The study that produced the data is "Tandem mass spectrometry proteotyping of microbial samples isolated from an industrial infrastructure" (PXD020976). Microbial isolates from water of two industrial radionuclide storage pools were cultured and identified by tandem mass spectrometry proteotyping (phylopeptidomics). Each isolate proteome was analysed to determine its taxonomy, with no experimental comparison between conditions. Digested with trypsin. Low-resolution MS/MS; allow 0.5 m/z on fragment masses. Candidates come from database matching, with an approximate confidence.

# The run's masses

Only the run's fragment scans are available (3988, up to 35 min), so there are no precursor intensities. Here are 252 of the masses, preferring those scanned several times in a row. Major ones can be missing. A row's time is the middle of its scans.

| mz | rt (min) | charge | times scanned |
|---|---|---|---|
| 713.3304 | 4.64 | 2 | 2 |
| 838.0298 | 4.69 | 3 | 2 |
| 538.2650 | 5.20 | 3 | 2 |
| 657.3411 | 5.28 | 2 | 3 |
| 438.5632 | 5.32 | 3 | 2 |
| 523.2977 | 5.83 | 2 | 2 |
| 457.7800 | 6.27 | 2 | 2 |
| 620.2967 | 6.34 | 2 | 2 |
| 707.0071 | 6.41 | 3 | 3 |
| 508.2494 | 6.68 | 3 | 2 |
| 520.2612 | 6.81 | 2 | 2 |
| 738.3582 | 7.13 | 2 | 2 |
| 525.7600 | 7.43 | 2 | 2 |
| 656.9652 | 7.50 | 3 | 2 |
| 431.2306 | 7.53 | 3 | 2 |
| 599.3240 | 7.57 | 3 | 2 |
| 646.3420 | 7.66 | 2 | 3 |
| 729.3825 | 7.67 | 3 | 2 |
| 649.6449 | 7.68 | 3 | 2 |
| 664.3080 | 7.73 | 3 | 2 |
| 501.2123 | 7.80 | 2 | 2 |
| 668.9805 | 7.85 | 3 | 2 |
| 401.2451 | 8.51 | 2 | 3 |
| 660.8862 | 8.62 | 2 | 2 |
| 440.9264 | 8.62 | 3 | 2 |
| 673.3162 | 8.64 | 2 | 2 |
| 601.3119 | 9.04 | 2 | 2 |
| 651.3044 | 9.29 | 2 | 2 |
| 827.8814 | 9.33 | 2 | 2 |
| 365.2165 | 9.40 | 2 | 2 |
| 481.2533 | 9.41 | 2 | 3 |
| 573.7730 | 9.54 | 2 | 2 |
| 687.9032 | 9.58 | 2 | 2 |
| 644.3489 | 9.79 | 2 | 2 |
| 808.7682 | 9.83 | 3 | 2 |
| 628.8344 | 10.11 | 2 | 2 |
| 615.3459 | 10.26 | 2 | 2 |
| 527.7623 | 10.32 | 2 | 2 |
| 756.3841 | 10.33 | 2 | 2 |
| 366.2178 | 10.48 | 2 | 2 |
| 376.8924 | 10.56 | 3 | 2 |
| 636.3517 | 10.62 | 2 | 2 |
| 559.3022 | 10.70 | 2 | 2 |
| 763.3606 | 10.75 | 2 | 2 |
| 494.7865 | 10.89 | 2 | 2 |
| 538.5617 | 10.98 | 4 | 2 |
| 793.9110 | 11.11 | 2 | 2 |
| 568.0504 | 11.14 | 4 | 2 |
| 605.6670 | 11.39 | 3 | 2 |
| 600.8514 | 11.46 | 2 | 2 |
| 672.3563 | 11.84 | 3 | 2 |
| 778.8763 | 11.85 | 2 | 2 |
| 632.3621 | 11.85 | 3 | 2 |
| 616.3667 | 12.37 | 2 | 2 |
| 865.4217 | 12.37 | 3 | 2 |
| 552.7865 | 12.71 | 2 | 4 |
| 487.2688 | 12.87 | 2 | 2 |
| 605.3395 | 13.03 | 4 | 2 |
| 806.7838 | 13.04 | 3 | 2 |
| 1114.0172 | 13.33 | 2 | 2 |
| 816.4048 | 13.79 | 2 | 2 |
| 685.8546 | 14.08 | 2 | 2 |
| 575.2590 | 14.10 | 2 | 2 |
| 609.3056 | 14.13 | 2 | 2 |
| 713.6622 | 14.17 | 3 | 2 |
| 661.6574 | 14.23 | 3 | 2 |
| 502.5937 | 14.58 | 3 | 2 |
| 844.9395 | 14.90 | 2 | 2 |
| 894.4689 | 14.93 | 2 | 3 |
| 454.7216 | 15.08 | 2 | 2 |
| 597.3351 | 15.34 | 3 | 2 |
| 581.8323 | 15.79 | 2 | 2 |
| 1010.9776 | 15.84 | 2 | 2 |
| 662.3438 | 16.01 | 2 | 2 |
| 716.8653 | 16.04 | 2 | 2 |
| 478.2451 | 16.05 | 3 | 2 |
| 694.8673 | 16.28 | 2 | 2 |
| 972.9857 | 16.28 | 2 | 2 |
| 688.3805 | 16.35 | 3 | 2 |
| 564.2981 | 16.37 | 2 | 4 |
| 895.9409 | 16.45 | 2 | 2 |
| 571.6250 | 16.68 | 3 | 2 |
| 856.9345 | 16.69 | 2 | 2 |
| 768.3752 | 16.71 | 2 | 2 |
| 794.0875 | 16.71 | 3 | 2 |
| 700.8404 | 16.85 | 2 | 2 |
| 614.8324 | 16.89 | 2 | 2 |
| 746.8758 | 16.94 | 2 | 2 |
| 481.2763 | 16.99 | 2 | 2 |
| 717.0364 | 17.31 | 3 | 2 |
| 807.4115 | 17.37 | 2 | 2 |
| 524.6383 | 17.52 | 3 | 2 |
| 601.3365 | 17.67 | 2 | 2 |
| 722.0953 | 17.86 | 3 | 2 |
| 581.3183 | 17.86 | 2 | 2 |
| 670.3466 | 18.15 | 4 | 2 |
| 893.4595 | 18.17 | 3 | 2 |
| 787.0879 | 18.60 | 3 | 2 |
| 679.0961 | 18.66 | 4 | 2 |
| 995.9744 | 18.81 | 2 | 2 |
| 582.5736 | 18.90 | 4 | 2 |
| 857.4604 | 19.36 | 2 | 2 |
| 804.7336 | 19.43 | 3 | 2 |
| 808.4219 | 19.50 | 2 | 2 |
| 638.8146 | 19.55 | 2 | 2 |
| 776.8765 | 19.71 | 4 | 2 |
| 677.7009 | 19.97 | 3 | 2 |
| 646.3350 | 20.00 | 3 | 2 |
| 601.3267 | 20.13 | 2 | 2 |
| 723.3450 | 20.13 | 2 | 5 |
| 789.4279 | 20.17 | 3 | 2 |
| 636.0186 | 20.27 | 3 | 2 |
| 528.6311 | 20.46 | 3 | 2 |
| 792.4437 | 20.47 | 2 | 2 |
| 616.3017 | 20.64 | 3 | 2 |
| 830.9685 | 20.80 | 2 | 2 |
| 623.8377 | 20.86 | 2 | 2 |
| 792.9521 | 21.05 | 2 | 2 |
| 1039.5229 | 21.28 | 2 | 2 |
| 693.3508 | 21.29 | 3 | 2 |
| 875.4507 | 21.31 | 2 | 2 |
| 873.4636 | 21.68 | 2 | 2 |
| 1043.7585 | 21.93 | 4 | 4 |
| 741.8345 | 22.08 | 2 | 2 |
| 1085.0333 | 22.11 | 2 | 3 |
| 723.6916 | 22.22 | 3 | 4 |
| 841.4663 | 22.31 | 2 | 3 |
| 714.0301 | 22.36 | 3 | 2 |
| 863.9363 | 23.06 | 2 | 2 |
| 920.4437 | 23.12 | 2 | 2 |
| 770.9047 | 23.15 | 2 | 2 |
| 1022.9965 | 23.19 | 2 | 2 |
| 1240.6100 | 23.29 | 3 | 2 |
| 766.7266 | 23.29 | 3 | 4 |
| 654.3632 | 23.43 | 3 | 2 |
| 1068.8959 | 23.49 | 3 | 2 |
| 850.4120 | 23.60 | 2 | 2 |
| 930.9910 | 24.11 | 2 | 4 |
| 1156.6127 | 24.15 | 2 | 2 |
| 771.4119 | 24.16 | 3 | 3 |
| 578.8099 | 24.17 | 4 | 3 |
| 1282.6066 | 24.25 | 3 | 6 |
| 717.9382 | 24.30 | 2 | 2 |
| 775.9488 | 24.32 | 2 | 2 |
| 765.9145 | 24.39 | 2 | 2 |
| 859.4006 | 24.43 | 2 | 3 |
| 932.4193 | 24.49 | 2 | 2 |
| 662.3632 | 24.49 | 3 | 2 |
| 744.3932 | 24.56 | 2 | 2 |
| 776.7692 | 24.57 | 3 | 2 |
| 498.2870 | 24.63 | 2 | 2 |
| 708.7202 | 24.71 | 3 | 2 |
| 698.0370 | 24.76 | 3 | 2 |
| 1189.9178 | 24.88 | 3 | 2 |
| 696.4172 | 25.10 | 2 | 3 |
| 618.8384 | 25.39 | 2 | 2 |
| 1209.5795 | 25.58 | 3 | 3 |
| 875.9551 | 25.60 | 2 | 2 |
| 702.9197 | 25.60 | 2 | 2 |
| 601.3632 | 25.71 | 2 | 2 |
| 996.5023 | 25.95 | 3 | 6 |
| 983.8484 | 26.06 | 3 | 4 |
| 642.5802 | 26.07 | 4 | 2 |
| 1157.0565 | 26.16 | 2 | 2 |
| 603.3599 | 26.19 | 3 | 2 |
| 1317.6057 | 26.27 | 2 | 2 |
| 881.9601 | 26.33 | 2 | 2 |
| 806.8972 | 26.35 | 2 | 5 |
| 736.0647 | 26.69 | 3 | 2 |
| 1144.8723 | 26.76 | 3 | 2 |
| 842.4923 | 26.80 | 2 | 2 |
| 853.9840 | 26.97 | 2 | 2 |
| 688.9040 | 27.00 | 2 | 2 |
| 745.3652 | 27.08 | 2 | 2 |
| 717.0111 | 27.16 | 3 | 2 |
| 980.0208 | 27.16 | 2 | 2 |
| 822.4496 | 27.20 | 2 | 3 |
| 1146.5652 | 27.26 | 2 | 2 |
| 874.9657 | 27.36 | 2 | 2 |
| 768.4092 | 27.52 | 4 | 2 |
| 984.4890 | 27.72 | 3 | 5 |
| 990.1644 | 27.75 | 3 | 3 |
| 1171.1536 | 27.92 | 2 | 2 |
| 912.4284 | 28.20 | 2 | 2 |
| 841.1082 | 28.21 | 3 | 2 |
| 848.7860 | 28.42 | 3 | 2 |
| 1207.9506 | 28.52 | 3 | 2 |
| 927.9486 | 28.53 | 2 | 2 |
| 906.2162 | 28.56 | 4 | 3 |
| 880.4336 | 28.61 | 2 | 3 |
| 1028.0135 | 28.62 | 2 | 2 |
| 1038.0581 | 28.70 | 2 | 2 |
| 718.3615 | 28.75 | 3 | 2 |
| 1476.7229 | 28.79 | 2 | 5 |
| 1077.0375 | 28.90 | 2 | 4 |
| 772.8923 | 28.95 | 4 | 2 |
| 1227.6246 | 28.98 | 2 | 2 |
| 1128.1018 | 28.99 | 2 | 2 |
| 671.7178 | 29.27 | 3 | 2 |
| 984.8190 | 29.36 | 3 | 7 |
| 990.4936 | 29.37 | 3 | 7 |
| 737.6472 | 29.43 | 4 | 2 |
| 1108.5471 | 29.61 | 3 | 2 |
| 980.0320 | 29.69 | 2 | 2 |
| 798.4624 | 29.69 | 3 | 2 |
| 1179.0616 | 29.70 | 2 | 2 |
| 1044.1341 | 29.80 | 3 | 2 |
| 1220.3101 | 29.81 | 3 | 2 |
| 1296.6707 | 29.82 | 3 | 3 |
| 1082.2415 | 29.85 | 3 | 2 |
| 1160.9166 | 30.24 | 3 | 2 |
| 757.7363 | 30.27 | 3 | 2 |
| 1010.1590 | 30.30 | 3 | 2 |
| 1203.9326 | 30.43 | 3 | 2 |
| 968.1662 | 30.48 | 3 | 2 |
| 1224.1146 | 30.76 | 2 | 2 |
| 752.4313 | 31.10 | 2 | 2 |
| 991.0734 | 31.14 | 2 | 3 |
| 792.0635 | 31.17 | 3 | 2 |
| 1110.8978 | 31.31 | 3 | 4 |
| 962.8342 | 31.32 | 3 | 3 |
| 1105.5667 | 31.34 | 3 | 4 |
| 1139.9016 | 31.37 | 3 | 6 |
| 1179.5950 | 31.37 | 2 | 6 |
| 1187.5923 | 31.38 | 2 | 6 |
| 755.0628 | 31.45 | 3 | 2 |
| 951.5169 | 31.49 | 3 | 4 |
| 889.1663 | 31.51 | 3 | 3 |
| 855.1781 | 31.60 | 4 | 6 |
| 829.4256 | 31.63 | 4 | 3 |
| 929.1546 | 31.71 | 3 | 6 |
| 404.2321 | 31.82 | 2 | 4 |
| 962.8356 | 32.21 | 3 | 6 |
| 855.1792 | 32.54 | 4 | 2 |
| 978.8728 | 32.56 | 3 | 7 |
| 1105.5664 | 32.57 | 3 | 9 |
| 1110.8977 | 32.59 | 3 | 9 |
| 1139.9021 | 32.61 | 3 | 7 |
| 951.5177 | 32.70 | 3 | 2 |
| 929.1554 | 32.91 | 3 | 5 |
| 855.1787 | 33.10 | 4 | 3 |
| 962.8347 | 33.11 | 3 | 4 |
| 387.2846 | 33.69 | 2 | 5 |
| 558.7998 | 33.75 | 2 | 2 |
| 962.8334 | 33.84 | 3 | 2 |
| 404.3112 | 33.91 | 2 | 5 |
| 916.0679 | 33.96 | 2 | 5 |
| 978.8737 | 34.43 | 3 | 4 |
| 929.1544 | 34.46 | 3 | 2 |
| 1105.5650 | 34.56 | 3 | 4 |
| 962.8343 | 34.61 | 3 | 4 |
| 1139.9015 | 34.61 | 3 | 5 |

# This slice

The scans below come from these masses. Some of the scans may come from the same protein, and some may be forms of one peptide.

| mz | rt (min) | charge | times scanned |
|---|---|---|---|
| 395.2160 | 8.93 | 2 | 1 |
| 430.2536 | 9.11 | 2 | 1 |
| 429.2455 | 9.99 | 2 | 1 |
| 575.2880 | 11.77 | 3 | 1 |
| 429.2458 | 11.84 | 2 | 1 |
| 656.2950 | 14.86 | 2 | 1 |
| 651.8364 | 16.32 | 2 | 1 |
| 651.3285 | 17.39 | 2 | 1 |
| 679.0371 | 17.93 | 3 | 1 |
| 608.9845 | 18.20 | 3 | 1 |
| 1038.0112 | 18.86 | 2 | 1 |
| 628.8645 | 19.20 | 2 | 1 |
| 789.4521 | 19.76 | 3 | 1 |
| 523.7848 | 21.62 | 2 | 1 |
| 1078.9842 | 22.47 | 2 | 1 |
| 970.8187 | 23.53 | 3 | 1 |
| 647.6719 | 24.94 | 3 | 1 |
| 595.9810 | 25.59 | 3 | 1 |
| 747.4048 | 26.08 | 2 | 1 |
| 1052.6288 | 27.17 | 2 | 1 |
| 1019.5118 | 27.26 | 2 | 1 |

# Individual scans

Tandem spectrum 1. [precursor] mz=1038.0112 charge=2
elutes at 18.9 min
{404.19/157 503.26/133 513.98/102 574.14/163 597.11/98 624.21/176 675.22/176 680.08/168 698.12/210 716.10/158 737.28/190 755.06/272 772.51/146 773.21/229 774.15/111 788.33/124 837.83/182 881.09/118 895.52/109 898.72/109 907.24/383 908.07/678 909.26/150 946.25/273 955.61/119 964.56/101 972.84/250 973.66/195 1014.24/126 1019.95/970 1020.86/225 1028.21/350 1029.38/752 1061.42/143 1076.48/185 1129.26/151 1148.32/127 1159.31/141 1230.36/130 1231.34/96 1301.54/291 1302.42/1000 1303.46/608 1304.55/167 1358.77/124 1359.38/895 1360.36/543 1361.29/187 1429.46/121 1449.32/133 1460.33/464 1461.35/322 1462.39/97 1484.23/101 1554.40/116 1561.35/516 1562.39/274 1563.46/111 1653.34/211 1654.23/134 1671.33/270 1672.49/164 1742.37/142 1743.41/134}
Peak identities: 404.19: y(4); 503.26: y(5); 574.14: y(6); 675.22: y(7); 788.33: y(8); 946.25: y(10); 1061.42: y(11); 1148.32: y(12); 1302.42: y(14); 1359.38: y(15); 680.08: y(15)^2+; 1460.33: y(16); 1561.35: y(17); 837.83: y(18)^2+; 895.52: y(19)^2+; 513.98: b(5); 716.10: b(7); 773.21: b(8); 1014.24: b(11); 1129.26: b(12); 597.11: b(6)-H2O; 698.12: b(7)-H2O; 755.06: b(8)-H2O; 1554.40: b(17)-H2O; 774.15: b(8) M+1; 1303.46: y(14) M+1; 1360.36: y(15) M+1; 1461.35: y(16) M+1; 1562.39: y(17) M+1
Shortlist:
- ADVDLTTGPGSDGTLTAVAGEK, high

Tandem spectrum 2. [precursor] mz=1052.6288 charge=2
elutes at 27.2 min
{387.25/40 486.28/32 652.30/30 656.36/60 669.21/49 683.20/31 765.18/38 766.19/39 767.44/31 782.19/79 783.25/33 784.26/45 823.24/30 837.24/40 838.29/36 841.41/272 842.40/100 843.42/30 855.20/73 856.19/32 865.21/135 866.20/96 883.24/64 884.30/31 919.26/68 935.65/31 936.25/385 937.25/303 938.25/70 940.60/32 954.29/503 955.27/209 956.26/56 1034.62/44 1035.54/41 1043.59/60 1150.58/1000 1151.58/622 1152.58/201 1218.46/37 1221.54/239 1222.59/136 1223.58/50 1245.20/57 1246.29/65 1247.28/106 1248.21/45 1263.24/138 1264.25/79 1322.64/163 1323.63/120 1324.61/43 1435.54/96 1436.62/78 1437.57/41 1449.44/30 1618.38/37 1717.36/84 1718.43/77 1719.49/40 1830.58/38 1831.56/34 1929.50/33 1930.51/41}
Peak identities: 387.25: y(3); 486.28: y(4); 656.36: y(6); 784.26: y(7); 841.41: y(8); 940.60: y(9); 1150.58: y(11); 1221.54: y(12); 1322.64: y(13); 1435.54: y(14); 669.21: b(7); 782.19: b(8); 883.24: b(9); 954.29: b(10); 1263.24: b(13); 766.19: y(7)-H2O; 652.30: b(7)-NH3; 765.18: b(8)-NH3; 865.21: b(9)-H2O; 936.25: b(10)-H2O; 855.20: a(9); 1043.59: precursor-H2O^2+; 783.25: b(8) M+1; 842.40: y(8) M+1; 884.30: b(9) M+1; 955.27: b(10) M+1; 1151.58: y(11) M+1; 1222.59: y(12) M+1; 1264.25: b(13) M+1; 1323.63: y(13) M+1; 1436.62: y(14) M+1
Shortlist:
- VAVNGEVLTAPLVGQGLVIVR, high

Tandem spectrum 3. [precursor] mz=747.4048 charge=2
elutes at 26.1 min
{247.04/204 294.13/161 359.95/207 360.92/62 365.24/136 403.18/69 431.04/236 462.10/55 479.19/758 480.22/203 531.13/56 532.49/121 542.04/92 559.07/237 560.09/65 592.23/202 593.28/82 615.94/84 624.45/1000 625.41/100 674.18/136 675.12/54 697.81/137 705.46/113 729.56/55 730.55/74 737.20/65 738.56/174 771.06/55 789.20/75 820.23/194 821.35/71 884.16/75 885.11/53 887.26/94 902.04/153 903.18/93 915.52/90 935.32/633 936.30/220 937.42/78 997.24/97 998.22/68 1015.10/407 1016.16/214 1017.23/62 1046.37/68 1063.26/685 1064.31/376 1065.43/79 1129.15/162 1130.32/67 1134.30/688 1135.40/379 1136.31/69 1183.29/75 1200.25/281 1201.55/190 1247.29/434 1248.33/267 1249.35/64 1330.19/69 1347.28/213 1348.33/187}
Peak identities: 294.13: y(2); 479.19: y(4); 592.23: y(5); 820.23: y(7); 935.32: y(8); 1063.26: y(9); 532.49: y(9)^2+; 1134.30: y(10); 1247.29: y(11); 624.45: y(11)^2+; 697.81: y(12)^2+; 247.04: b(2); 359.95: b(3); 431.04: b(4); 559.07: b(5); 674.18: b(6); 789.20: b(7); 902.04: b(8); 1015.10: b(9); 1129.15: b(10); 1200.25: b(11); 1347.28: b(12); 462.10: y(4)-NH3; 1046.37: y(9)-NH3; 542.04: b(5)-NH3; 771.06: b(7)-H2O; 884.16: b(8)-H2O; 997.24: b(9)-H2O; 1183.29: b(11)-NH3; 403.18: a(4); 531.13: a(5); 360.92: b(3) M+1; 480.22: y(4) M+1; 560.09: b(5) M+1; 593.28: y(5) M+1; 675.12: b(6) M+1; 821.35: y(7) M+1; 903.18: b(8) M+1; 936.30: y(8) M+1; 1016.16: b(9) M+1; 1064.31: y(9) M+1; 1130.32: b(10) M+1; 1135.40: y(10) M+1; 1248.33: y(11) M+1; 1348.33: b(12) M+1
Shortlist:
- VFLAQDDLINAFK, high

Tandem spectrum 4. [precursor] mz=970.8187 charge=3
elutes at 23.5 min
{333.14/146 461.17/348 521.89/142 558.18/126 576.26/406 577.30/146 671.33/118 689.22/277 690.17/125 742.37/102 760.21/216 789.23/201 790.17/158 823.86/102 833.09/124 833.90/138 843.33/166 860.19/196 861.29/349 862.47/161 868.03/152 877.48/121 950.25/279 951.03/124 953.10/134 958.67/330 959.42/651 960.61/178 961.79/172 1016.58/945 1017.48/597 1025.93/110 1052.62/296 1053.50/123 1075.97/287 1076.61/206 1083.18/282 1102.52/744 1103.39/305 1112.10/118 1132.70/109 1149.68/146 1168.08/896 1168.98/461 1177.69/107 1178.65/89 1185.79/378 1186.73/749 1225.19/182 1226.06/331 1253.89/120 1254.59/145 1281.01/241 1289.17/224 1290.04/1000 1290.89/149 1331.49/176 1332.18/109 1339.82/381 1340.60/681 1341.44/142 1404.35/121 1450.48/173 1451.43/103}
Peak identities: 333.14: y(3); 461.17: y(5); 576.26: y(6); 689.22: y(7); 760.21: y(8); 861.29: y(9); 833.90: y(18)^2+; 789.23: b(7); 833.09: b(16)^2+; 1075.97: b(22)^2+; 1168.08: b(24)^2+; 1226.06: b(25)^2+; 1253.89: b(26)^2+; 1290.04: b(27)^2+; 1340.60: b(28)^2+; 558.18: y(6)-H2O; 671.33: y(7)-H2O; 823.86: b(16)-H2O^2+; 1016.58: b(21)-H2O^2+; 843.33: b(8)-NH3 or y(9)-H2O; 1025.93: y(22)^2+ or b(21)^2+; 577.30: y(6) M+1; 862.47: y(9) M+1
Shortlist:
- YVMQPAVAGNNVYVSAAGGTVTALDGATGR, fairly high

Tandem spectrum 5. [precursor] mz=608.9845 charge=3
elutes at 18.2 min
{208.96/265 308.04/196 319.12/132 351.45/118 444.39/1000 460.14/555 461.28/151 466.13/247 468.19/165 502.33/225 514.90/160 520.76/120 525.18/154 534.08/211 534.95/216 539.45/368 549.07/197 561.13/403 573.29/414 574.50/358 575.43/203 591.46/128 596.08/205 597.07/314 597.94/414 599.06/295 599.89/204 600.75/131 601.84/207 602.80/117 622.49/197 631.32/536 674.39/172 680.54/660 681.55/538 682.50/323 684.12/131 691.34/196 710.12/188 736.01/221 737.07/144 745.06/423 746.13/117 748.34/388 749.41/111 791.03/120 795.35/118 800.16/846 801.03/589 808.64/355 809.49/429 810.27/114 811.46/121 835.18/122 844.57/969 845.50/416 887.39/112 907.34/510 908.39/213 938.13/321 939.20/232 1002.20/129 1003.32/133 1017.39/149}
Peak identities: 460.14: y(3); 573.29: y(4); 887.39: y(7); 444.39: y(7)^2+; 680.54: y(11)^2+; 745.06: y(12)^2+; 808.64: y(13)^2+; 844.57: y(14)^2+; 208.96: b(2); 466.13: b(4); 319.12: b(3)-H2O; 674.39: b(12)-H2O^2+; 461.28: y(3) M+1
Shortlist:
- HAQEPFLDGEKLVWR, fairly high

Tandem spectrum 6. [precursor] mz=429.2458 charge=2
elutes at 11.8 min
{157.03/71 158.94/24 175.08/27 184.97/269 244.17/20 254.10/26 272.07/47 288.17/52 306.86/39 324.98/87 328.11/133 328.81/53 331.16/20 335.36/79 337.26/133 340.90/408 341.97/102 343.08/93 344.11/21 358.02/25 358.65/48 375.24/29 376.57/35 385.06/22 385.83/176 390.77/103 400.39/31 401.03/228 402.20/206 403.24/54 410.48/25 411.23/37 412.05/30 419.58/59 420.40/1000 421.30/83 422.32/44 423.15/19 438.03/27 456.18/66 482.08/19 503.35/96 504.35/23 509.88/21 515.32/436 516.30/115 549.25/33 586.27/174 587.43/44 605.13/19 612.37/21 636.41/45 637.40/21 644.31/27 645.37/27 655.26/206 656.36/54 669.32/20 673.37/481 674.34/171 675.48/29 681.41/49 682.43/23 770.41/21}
Peak identities: 175.08: y(1); 288.17: y(2); 402.20: y(3); 515.32: y(4); 586.27: y(5); 673.37: y(6); 337.26: y(6)^2+; 770.41: y(7); 385.83: y(7)^2+; 184.97: b(2); 272.07: b(3); 456.18: b(5); 328.11: y(6)-H2O^2+; 254.10: b(3)-H2O; 244.17: a(3); 655.26: y(6)-H2O or a(7); 420.40: precursor-H2O^2+; 403.24: y(3) M+1; 516.30: y(4) M+1; 587.43: y(5) M+1; 674.34: y(6) M+1
Shortlist:
- SPSALNLR, high

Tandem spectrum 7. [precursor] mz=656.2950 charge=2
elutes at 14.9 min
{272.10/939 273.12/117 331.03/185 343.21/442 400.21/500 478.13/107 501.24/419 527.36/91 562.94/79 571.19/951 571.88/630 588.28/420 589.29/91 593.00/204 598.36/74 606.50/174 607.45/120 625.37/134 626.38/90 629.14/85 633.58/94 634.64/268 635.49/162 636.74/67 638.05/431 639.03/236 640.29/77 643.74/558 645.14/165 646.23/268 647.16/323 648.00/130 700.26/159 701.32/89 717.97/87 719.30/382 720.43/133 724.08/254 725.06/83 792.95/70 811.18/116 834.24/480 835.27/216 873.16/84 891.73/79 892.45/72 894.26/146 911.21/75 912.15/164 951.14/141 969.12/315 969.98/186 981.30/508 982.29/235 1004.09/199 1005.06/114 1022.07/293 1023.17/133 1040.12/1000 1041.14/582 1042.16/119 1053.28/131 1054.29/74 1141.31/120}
Peak identities: 272.10: y(2); 343.21: y(3); 400.21: y(4); 501.24: y(5); 588.28: y(6); 719.30: y(7); 834.24: y(8); 981.30: y(9); 1141.31: y(10); 571.19: y(10)^2+; 331.03: b(3); 478.13: b(4); 593.00: b(5); 724.08: b(6); 811.18: b(7); 912.15: b(8); 969.12: b(9); 1040.12: b(10); 894.26: b(8)-H2O; 951.14: b(9)-H2O; 647.16: precursor-H2O^2+; 589.29: y(6) M+1; 720.43: y(7) M+1; 725.06: b(6) M+1; 835.27: y(8) M+1; 969.98: b(9) M+1; 982.29: y(9) M+1; 1041.14: b(10) M+1
Shortlist:
- VAC(+57.02)FDMSTGAPR, high

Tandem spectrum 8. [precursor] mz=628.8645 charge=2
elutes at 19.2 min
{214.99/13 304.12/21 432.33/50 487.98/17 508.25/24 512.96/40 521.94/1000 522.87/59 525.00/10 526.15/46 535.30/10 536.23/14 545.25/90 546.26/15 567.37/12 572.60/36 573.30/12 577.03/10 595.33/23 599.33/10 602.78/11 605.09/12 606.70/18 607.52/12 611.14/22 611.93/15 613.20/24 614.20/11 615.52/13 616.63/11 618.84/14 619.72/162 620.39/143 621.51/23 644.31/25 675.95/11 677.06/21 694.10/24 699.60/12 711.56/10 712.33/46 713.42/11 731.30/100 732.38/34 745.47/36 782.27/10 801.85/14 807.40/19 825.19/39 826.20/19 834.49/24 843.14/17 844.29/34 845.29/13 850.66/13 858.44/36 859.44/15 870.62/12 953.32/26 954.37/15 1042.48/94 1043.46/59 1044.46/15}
Peak identities: 304.12: y(2); 432.33: y(3); 545.25: y(4); 644.31: y(5); 731.30: y(6); 844.29: y(7); 1042.48: y(9); 521.94: y(9)^2+; 526.15: b(5); 613.20: b(6); 712.33: b(7); 953.32: b(9); 508.25: b(5)-H2O; 595.33: b(6)-H2O; 619.72: precursor-H2O^2+; 546.26: y(4) M+1; 614.20: b(6) M+1; 732.38: y(6) M+1; 845.29: y(7) M+1; 954.37: b(9) M+1; 1043.46: y(9) M+1
Shortlist:
- LTPTLSVLQER, high

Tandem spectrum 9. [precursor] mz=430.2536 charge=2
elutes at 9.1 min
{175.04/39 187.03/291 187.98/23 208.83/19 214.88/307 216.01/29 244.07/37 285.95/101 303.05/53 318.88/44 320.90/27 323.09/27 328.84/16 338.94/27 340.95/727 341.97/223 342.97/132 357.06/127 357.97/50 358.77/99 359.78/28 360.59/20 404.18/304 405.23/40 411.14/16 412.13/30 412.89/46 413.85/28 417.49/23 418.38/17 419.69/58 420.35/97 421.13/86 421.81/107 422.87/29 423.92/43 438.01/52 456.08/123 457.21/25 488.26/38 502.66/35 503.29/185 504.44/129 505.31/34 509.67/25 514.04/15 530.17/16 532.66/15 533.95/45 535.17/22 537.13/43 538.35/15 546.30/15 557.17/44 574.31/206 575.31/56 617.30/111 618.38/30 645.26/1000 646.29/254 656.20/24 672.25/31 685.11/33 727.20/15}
Peak identities: 175.04: y(1); 303.05: y(2); 404.18: y(3); 503.29: y(4); 574.31: y(5); 645.26: y(6); 214.88: b(2); 357.06: b(4); 456.08: b(5); 187.03: a(2); 285.95: b(3) or y(2)-NH3; 405.23: y(3) M+1; 457.21: b(5) M+1; 575.31: y(5) M+1; 646.29: y(6) M+1
Shortlist:
- TLAAVTQR, high

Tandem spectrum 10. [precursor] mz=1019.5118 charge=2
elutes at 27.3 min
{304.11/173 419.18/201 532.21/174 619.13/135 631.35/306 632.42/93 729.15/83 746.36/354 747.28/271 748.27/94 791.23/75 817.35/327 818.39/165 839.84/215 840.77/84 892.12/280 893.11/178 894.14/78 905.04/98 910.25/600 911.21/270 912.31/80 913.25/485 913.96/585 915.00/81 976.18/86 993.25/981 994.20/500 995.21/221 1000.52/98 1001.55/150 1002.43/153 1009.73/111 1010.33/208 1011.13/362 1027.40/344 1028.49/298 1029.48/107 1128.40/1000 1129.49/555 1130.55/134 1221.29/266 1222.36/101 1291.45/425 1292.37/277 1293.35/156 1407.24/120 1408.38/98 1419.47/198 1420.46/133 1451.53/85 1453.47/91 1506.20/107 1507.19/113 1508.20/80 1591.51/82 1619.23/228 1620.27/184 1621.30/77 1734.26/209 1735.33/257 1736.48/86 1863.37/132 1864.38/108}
Peak identities: 304.11: y(2); 532.21: y(4); 631.35: y(5); 746.36: y(6); 817.35: y(7); 1027.40: y(9); 1128.40: y(10); 1291.45: y(11); 1419.47: y(12); 1591.51: y(14); 839.84: y(15)^2+; 913.25: y(16)^2+; 619.13: b(6); 910.25: b(8); 1221.29: b(11); 892.12: b(8)-H2O; 993.25: b(9)-H2O; 419.18: y(3) or a(4); 729.15: b(7)-H2O or y(6)-NH3; 632.42: y(5) M+1; 818.39: y(7) M+1; 911.21: b(8) M+1; 994.20: b(9)-H2O M+1; 1129.49: y(10) M+1; 1222.36: b(11) M+1; 1420.46: y(12) M+1
Shortlist:
- LVFSGDQYTPIADVLDER, high

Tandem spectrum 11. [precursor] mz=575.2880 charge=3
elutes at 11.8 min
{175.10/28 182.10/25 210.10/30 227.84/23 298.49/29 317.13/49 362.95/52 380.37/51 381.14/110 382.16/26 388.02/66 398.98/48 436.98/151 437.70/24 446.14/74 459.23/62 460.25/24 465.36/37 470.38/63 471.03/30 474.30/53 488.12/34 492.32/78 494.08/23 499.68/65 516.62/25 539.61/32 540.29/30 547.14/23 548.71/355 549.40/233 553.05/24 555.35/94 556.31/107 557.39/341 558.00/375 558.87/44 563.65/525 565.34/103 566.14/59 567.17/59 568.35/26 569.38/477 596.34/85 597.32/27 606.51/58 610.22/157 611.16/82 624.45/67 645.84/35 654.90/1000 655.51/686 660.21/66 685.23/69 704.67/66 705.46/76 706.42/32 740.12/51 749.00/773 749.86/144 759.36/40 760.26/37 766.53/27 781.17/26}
Peak identities: 175.10: y(1); 459.23: y(5); 596.34: y(6); 759.36: y(7); 548.71: y(10)^2+; 654.90: y(12)^2+; 436.98: y(12)^3+; 749.00: y(14)^2+; 610.22: b(6)-H2O; 569.38: precursor-H2O^3+; 460.25: y(5) M+1; 597.32: y(6) M+1; 611.16: b(6)-H2O M+1
Shortlist:
- QVSTPDLSHYHAGVGR, high

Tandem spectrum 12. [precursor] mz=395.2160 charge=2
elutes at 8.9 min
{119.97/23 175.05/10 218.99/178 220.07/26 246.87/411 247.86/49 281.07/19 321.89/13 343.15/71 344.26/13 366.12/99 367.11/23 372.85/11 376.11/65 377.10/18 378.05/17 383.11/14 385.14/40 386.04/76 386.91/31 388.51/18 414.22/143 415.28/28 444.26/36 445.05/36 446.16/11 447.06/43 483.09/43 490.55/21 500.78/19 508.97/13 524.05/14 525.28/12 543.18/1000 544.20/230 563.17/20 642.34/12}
Peak identities: 343.15: y(3); 414.22: y(4); 543.18: y(5); 376.11: b(3); 447.06: b(4); 218.99: a(2); 377.10: b(3) M+1; 415.28: y(4) M+1
Shortlist:
- FVEAPAR, high

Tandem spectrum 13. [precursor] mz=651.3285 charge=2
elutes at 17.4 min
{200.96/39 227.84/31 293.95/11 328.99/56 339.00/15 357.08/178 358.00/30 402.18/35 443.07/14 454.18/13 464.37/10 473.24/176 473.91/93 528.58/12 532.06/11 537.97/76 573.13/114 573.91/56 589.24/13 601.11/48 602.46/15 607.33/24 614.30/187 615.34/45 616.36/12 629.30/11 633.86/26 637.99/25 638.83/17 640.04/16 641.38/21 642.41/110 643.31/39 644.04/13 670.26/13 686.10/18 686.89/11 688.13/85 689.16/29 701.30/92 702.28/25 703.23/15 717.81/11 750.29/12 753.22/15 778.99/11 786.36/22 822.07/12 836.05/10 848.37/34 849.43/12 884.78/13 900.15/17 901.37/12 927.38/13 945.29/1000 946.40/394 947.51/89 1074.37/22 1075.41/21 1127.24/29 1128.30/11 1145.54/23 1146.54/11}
Peak identities: 402.18: y(4); 614.30: y(6); 701.30: y(7); 848.37: y(8); 945.29: y(9); 473.24: y(9)^2+; 1074.37: y(10); 537.97: y(10)^2+; 1145.54: y(11); 227.84: b(3); 357.08: b(4); 601.11: b(6); 688.13: b(7); 328.99: a(4); 573.13: y(11)^2+ or a(6); 642.41: precursor-H2O^2+; 358.00: b(4) M+1; 615.34: y(6) M+1; 689.16: b(7) M+1; 702.28: y(7) M+1; 849.43: y(8) M+1; 946.40: y(9) M+1; 1146.54: y(11) M+1
Shortlist:
- GVAEPFSPDGGLR, high

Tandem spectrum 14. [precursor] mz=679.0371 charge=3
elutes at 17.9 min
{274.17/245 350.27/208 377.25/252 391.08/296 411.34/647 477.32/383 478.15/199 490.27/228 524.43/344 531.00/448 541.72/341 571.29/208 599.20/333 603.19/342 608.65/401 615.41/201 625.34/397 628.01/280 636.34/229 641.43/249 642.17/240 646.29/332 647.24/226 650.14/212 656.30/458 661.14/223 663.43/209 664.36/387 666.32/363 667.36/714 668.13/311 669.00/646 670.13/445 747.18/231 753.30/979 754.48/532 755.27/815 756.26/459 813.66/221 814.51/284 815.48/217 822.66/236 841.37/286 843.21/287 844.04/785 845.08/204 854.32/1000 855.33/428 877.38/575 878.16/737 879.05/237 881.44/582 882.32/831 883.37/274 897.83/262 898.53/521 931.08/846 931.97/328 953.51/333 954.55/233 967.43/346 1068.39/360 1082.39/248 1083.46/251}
Peak identities: 274.17: y(2); 625.34: y(5); 753.30: y(7); 377.25: y(7)^2+; 882.32: y(8); 953.51: y(9); 477.32: y(9)^2+; 1068.39: y(10); 656.30: b(6); 755.27: b(7); 854.32: b(8); 967.43: b(9); 1082.39: b(10); 541.72: b(10)^2+; 642.17: b(12)^2+; 881.44: b(17)^2+; 931.08: b(18)^2+; 747.18: y(14)^2+ or b(15)-H2O^2+; 754.48: y(7) M+1; 855.33: b(8) M+1; 883.37: y(8) M+1; 954.55: y(9) M+1
Shortlist:
- VRDGDIVVLDAEAGTLHVR, high

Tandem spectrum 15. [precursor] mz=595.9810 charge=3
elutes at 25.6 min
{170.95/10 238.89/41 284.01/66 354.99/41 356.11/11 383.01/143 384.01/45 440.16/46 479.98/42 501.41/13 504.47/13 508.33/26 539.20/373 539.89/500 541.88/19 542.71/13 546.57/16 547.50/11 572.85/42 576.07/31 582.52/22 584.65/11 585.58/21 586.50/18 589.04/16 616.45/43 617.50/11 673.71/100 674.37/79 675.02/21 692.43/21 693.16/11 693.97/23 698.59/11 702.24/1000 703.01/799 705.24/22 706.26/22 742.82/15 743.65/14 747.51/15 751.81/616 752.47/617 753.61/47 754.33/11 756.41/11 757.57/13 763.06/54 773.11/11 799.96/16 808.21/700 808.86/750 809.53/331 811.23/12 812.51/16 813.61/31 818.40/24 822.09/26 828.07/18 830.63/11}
Peak identities: 508.33: y(8)^2+; 572.85: y(9)^2+; 616.45: y(10)^2+; 673.71: y(11)^2+; 702.24: y(12)^2+; 751.81: y(13)^2+; 808.86: y(14)^2+; 539.20: y(14)^3+; 284.01: b(3); 383.01: b(4); 440.16: b(5); 706.26: b(13)^2+; 384.01: b(4) M+1
Shortlist:
- AVIVGDSEGWLHFLSR, high

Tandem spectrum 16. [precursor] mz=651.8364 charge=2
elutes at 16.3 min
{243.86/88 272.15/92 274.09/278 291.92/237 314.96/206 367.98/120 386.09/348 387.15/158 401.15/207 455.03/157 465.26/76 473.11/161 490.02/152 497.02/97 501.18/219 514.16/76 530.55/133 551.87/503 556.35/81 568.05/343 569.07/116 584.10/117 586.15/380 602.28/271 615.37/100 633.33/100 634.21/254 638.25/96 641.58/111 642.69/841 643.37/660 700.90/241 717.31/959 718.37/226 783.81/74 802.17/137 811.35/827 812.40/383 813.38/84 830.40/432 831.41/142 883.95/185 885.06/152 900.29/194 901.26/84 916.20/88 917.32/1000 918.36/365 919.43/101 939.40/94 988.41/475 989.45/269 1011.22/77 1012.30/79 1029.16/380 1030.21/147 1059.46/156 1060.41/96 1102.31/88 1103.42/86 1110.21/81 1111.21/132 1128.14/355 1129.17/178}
Peak identities: 274.09: y(2); 387.15: y(3); 501.18: y(4); 602.28: y(5); 717.31: y(6); 830.40: y(7); 917.32: y(8); 988.41: y(9); 1059.46: y(10); 243.86: b(3); 314.96: b(4); 386.09: b(5); 473.11: b(6); 586.15: b(7); 802.17: b(9); 916.20: b(10); 367.98: b(5)-H2O; 455.03: b(6)-H2O; 1011.22: b(11)-H2O; 1012.30: b(11)-NH3; 642.69: precursor-H2O^2+; 718.37: y(6) M+1; 831.41: y(7) M+1; 918.36: y(8) M+1; 989.45: y(9) M+1; 1060.41: y(10) M+1
Shortlist:
- DGAAASLDTNIVR, high

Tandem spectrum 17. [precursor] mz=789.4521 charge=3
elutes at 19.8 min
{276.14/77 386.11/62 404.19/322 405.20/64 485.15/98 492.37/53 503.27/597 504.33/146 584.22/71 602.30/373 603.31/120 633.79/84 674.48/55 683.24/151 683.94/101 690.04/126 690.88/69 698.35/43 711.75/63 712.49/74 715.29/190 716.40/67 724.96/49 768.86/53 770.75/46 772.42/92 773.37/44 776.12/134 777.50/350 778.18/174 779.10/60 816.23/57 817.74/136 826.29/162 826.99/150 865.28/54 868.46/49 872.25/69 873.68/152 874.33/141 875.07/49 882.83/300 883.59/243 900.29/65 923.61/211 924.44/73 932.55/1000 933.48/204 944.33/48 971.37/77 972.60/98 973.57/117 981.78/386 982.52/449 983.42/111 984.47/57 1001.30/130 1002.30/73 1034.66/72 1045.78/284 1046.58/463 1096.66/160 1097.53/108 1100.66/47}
Peak identities: 276.14: y(2); 404.19: y(3); 503.27: y(4); 602.30: y(5); 715.29: y(6); 1100.66: y(10); 772.42: b(8); 900.29: b(10); 971.37: b(11); 633.79: b(14)^2+; 683.24: b(15)^2+; 711.75: b(16)^2+; 776.12: b(17)^2+; 826.29: b(18)^2+; 882.83: b(19)^2+; 932.55: b(20)^2+; 982.52: b(21)^2+; 1046.58: b(22)^2+; 1096.66: b(23)^2+; 386.11: y(3)-H2O; 485.15: y(4)-H2O; 724.96: y(14)-H2O^2+; 674.48: b(15)-H2O^2+; 923.61: b(20)-H2O^2+; 405.20: y(3) M+1; 504.33: y(4) M+1; 603.31: y(5) M+1; 716.40: y(6) M+1; 773.37: b(8) M+1
Shortlist:
- VKTDGSAIGAAPVVVGQTLVVQTR, high

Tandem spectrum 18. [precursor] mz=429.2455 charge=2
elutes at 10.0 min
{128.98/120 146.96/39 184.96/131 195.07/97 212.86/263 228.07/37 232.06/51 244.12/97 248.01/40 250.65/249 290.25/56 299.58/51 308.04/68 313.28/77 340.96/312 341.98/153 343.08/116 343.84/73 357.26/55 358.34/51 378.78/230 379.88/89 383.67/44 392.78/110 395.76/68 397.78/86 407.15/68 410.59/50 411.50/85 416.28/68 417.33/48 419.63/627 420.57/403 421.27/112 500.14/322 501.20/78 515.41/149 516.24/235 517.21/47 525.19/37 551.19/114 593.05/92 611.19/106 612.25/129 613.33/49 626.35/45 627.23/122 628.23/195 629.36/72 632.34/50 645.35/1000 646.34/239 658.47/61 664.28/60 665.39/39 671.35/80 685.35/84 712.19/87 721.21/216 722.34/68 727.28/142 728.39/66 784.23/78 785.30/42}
Peak identities: 232.06: y(2); 516.24: y(5); 645.35: y(6); 212.86: b(2); 626.35: b(6); 627.23: y(6)-H2O; 628.23: y(6)-NH3; 195.07: b(2)-H2O; 184.96: a(2); 517.21: y(5) M+1; 629.36: y(6)-NH3 M+1; 646.34: y(6) M+1
Shortlist:
- VLEGNIGR, low

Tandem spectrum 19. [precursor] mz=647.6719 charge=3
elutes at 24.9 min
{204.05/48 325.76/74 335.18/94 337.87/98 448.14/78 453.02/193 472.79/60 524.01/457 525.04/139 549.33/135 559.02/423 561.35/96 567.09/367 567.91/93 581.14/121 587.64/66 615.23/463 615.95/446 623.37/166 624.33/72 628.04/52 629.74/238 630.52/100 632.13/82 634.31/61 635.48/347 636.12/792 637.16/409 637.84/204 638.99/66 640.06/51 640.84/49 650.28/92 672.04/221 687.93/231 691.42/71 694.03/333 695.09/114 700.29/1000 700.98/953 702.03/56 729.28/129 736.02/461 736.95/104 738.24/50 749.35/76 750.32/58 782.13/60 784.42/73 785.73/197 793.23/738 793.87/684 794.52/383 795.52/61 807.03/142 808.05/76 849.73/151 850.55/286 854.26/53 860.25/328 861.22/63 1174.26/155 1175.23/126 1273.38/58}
Peak identities: 204.05: y(2); 335.18: y(3); 448.14: y(4); 549.33: y(5); 650.28: y(6); 325.76: y(6)^2+; 749.35: y(7); 559.02: y(10)^2+; 615.23: y(11)^2+; 672.04: y(12)^2+; 700.29: y(13)^2+; 736.02: y(14)^2+; 793.23: y(15)^2+; 849.73: y(16)^2+; 567.09: y(16)^3+; 691.42: y(13)-H2O^2+; 784.42: y(15)-H2O^2+; 472.79: b(9)-H2O^2+; 687.93: b(13)-H2O^2+
Shortlist:
- ELIDAGLLHDDVTTIMGK, medium
- ELLDAGLLHDDVTTIMGK, very low
I/L variants: identical fragment masses.

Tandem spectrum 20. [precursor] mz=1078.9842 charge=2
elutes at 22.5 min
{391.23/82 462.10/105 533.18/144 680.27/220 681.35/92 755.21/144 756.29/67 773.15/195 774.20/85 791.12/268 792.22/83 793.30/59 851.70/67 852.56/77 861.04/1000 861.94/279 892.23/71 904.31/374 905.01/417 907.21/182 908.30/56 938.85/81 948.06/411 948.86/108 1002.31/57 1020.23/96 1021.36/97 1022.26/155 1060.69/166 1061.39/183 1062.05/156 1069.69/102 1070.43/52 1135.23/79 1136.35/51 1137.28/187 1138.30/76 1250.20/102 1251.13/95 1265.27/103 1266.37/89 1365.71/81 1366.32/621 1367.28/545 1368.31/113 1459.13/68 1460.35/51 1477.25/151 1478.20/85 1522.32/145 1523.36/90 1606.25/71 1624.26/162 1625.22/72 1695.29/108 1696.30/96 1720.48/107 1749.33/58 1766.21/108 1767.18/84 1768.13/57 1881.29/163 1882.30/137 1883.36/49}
Peak identities: 462.10: y(4); 533.18: y(5); 680.27: y(6); 907.21: y(9); 1022.26: y(10); 1137.28: y(11); 1265.27: y(12); 1366.32: y(13); 1522.32: y(15); 1720.48: y(17); 861.04: y(17)^2+; 904.31: y(18)^2+; 948.06: y(19)^2+; 1021.36: y(20)^2+; 791.12: b(8); 892.23: b(9); 1020.23: b(10); 1135.23: b(11); 1250.20: b(12); 1477.25: b(15); 1624.26: b(16); 1695.29: b(17); 851.70: y(17)-H2O^2+; 938.85: y(19)-H2O^2+; 773.15: b(8)-H2O; 1002.31: b(10)-H2O; 1069.69: precursor-H2O^2+; 681.35: y(6) M+1; 774.20: b(8)-H2O M+1; 792.22: b(8) M+1; 908.30: y(9) M+1; 1136.35: b(11) M+1; 1138.30: y(11) M+1; 1251.13: b(12) M+1; 1266.37: y(12) M+1; 1367.28: y(13) M+1; 1478.20: b(15) M+1; 1523.36: y(15) M+1; 1625.22: b(16) M+1; 1696.30: b(17) M+1
Shortlist:
- DFSSPTGVTQDDGGLFAADEK, high

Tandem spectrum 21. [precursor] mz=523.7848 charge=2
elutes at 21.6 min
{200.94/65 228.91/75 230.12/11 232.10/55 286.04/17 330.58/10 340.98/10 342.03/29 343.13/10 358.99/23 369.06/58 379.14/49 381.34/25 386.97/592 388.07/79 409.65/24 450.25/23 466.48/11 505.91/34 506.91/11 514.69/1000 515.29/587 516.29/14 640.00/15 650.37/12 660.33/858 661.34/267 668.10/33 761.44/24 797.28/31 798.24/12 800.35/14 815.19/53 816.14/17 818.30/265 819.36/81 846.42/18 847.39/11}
Peak identities: 232.10: y(2); 379.14: y(3); 450.25: y(4); 660.33: y(6); 761.44: y(7); 381.34: y(7)^2+; 818.30: y(8); 409.65: y(8)^2+; 228.91: b(2); 386.97: b(4); 668.10: b(7); 815.19: b(8); 369.06: b(4)-H2O; 797.28: b(8)-H2O; 200.94: a(2); 358.99: a(4); 514.69: precursor-H2O^2+; 388.07: b(4) M+1; 661.34: y(6) M+1; 798.24: b(8)-H2O M+1; 816.14: b(8) M+1; 819.36: y(8) M+1
Shortlist:
- DLGTPLAFGR, high

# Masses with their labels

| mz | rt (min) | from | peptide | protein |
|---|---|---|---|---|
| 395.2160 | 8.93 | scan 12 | FVEAPAR | edd |
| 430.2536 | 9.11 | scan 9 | TLAAVTQR | edd |
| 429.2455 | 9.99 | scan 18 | VLEGNIGR (uncertain) | edd, if the peptide is right |
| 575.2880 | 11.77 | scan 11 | QVSTPDLSHYHAGVGR | edd |
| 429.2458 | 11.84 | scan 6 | SPSALNLR | bamB |
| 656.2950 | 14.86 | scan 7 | VAC(+57.02)FDMSTGAPR | bamB |
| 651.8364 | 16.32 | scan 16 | DGAAASLDTNIVR | edd |
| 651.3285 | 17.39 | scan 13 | GVAEPFSPDGGLR | edd |
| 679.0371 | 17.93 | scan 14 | VRDGDIVVLDAEAGTLHVR | edd |
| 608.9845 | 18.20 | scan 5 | HAQEPFLDGEKLVWR | edd |
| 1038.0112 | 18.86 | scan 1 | ADVDLTTGPGSDGTLTAVAGEK | bamB |
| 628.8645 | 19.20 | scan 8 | LTPTLSVLQER | edd |
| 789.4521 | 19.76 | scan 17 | VKTDGSAIGAAPVVVGQTLVVQTR | bamB |
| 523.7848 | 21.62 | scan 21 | DLGTPLAFGR | bamB |
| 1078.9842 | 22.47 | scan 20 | DFSSPTGVTQDDGGLFAADEK | bamB |
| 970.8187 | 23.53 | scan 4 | YVMQPAVAGNNVYVSAAGGTVTALDGATGR | bamB |
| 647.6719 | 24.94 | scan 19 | ELIDAGLLHDDVTTIMGK (I or L uncertain) | edd |
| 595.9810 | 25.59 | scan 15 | AVIVGDSEGWLHFLSR | bamB |
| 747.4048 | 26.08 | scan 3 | VFLAQDDLINAFK | edd |
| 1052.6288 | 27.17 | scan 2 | VAVNGEVLTAPLVGQGLVIVR | bamB |
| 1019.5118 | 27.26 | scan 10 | LVFSGDQYTPIADVLDER | edd |

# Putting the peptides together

- Scans 1, 2, 4, 6, 7, 15, 17, 20 and 21: 9 peptides of Outer membrane protein assembly factor BamB (bamB, A0A2P4RJT3, Ralstonia pickettii). These scans cover residues 71-100, 107-128, 144-164, 187-194, 266-277, 281-301, 325-350 and 359-382 of its 392 residues.
- Scans 3, 5, 8, 9, 10, 11, 12, 13, 14, 16 and 19: 11 peptides of Phosphogluconate dehydratase (edd, A0ABM9IH69, Ralstonia pickettii). These scans cover residues 6-13, 270-287, 361-378, 383-423, 445-464, 492-502, 540-558 and 568-583 of its 609 residues. Scan 18 may belong here too.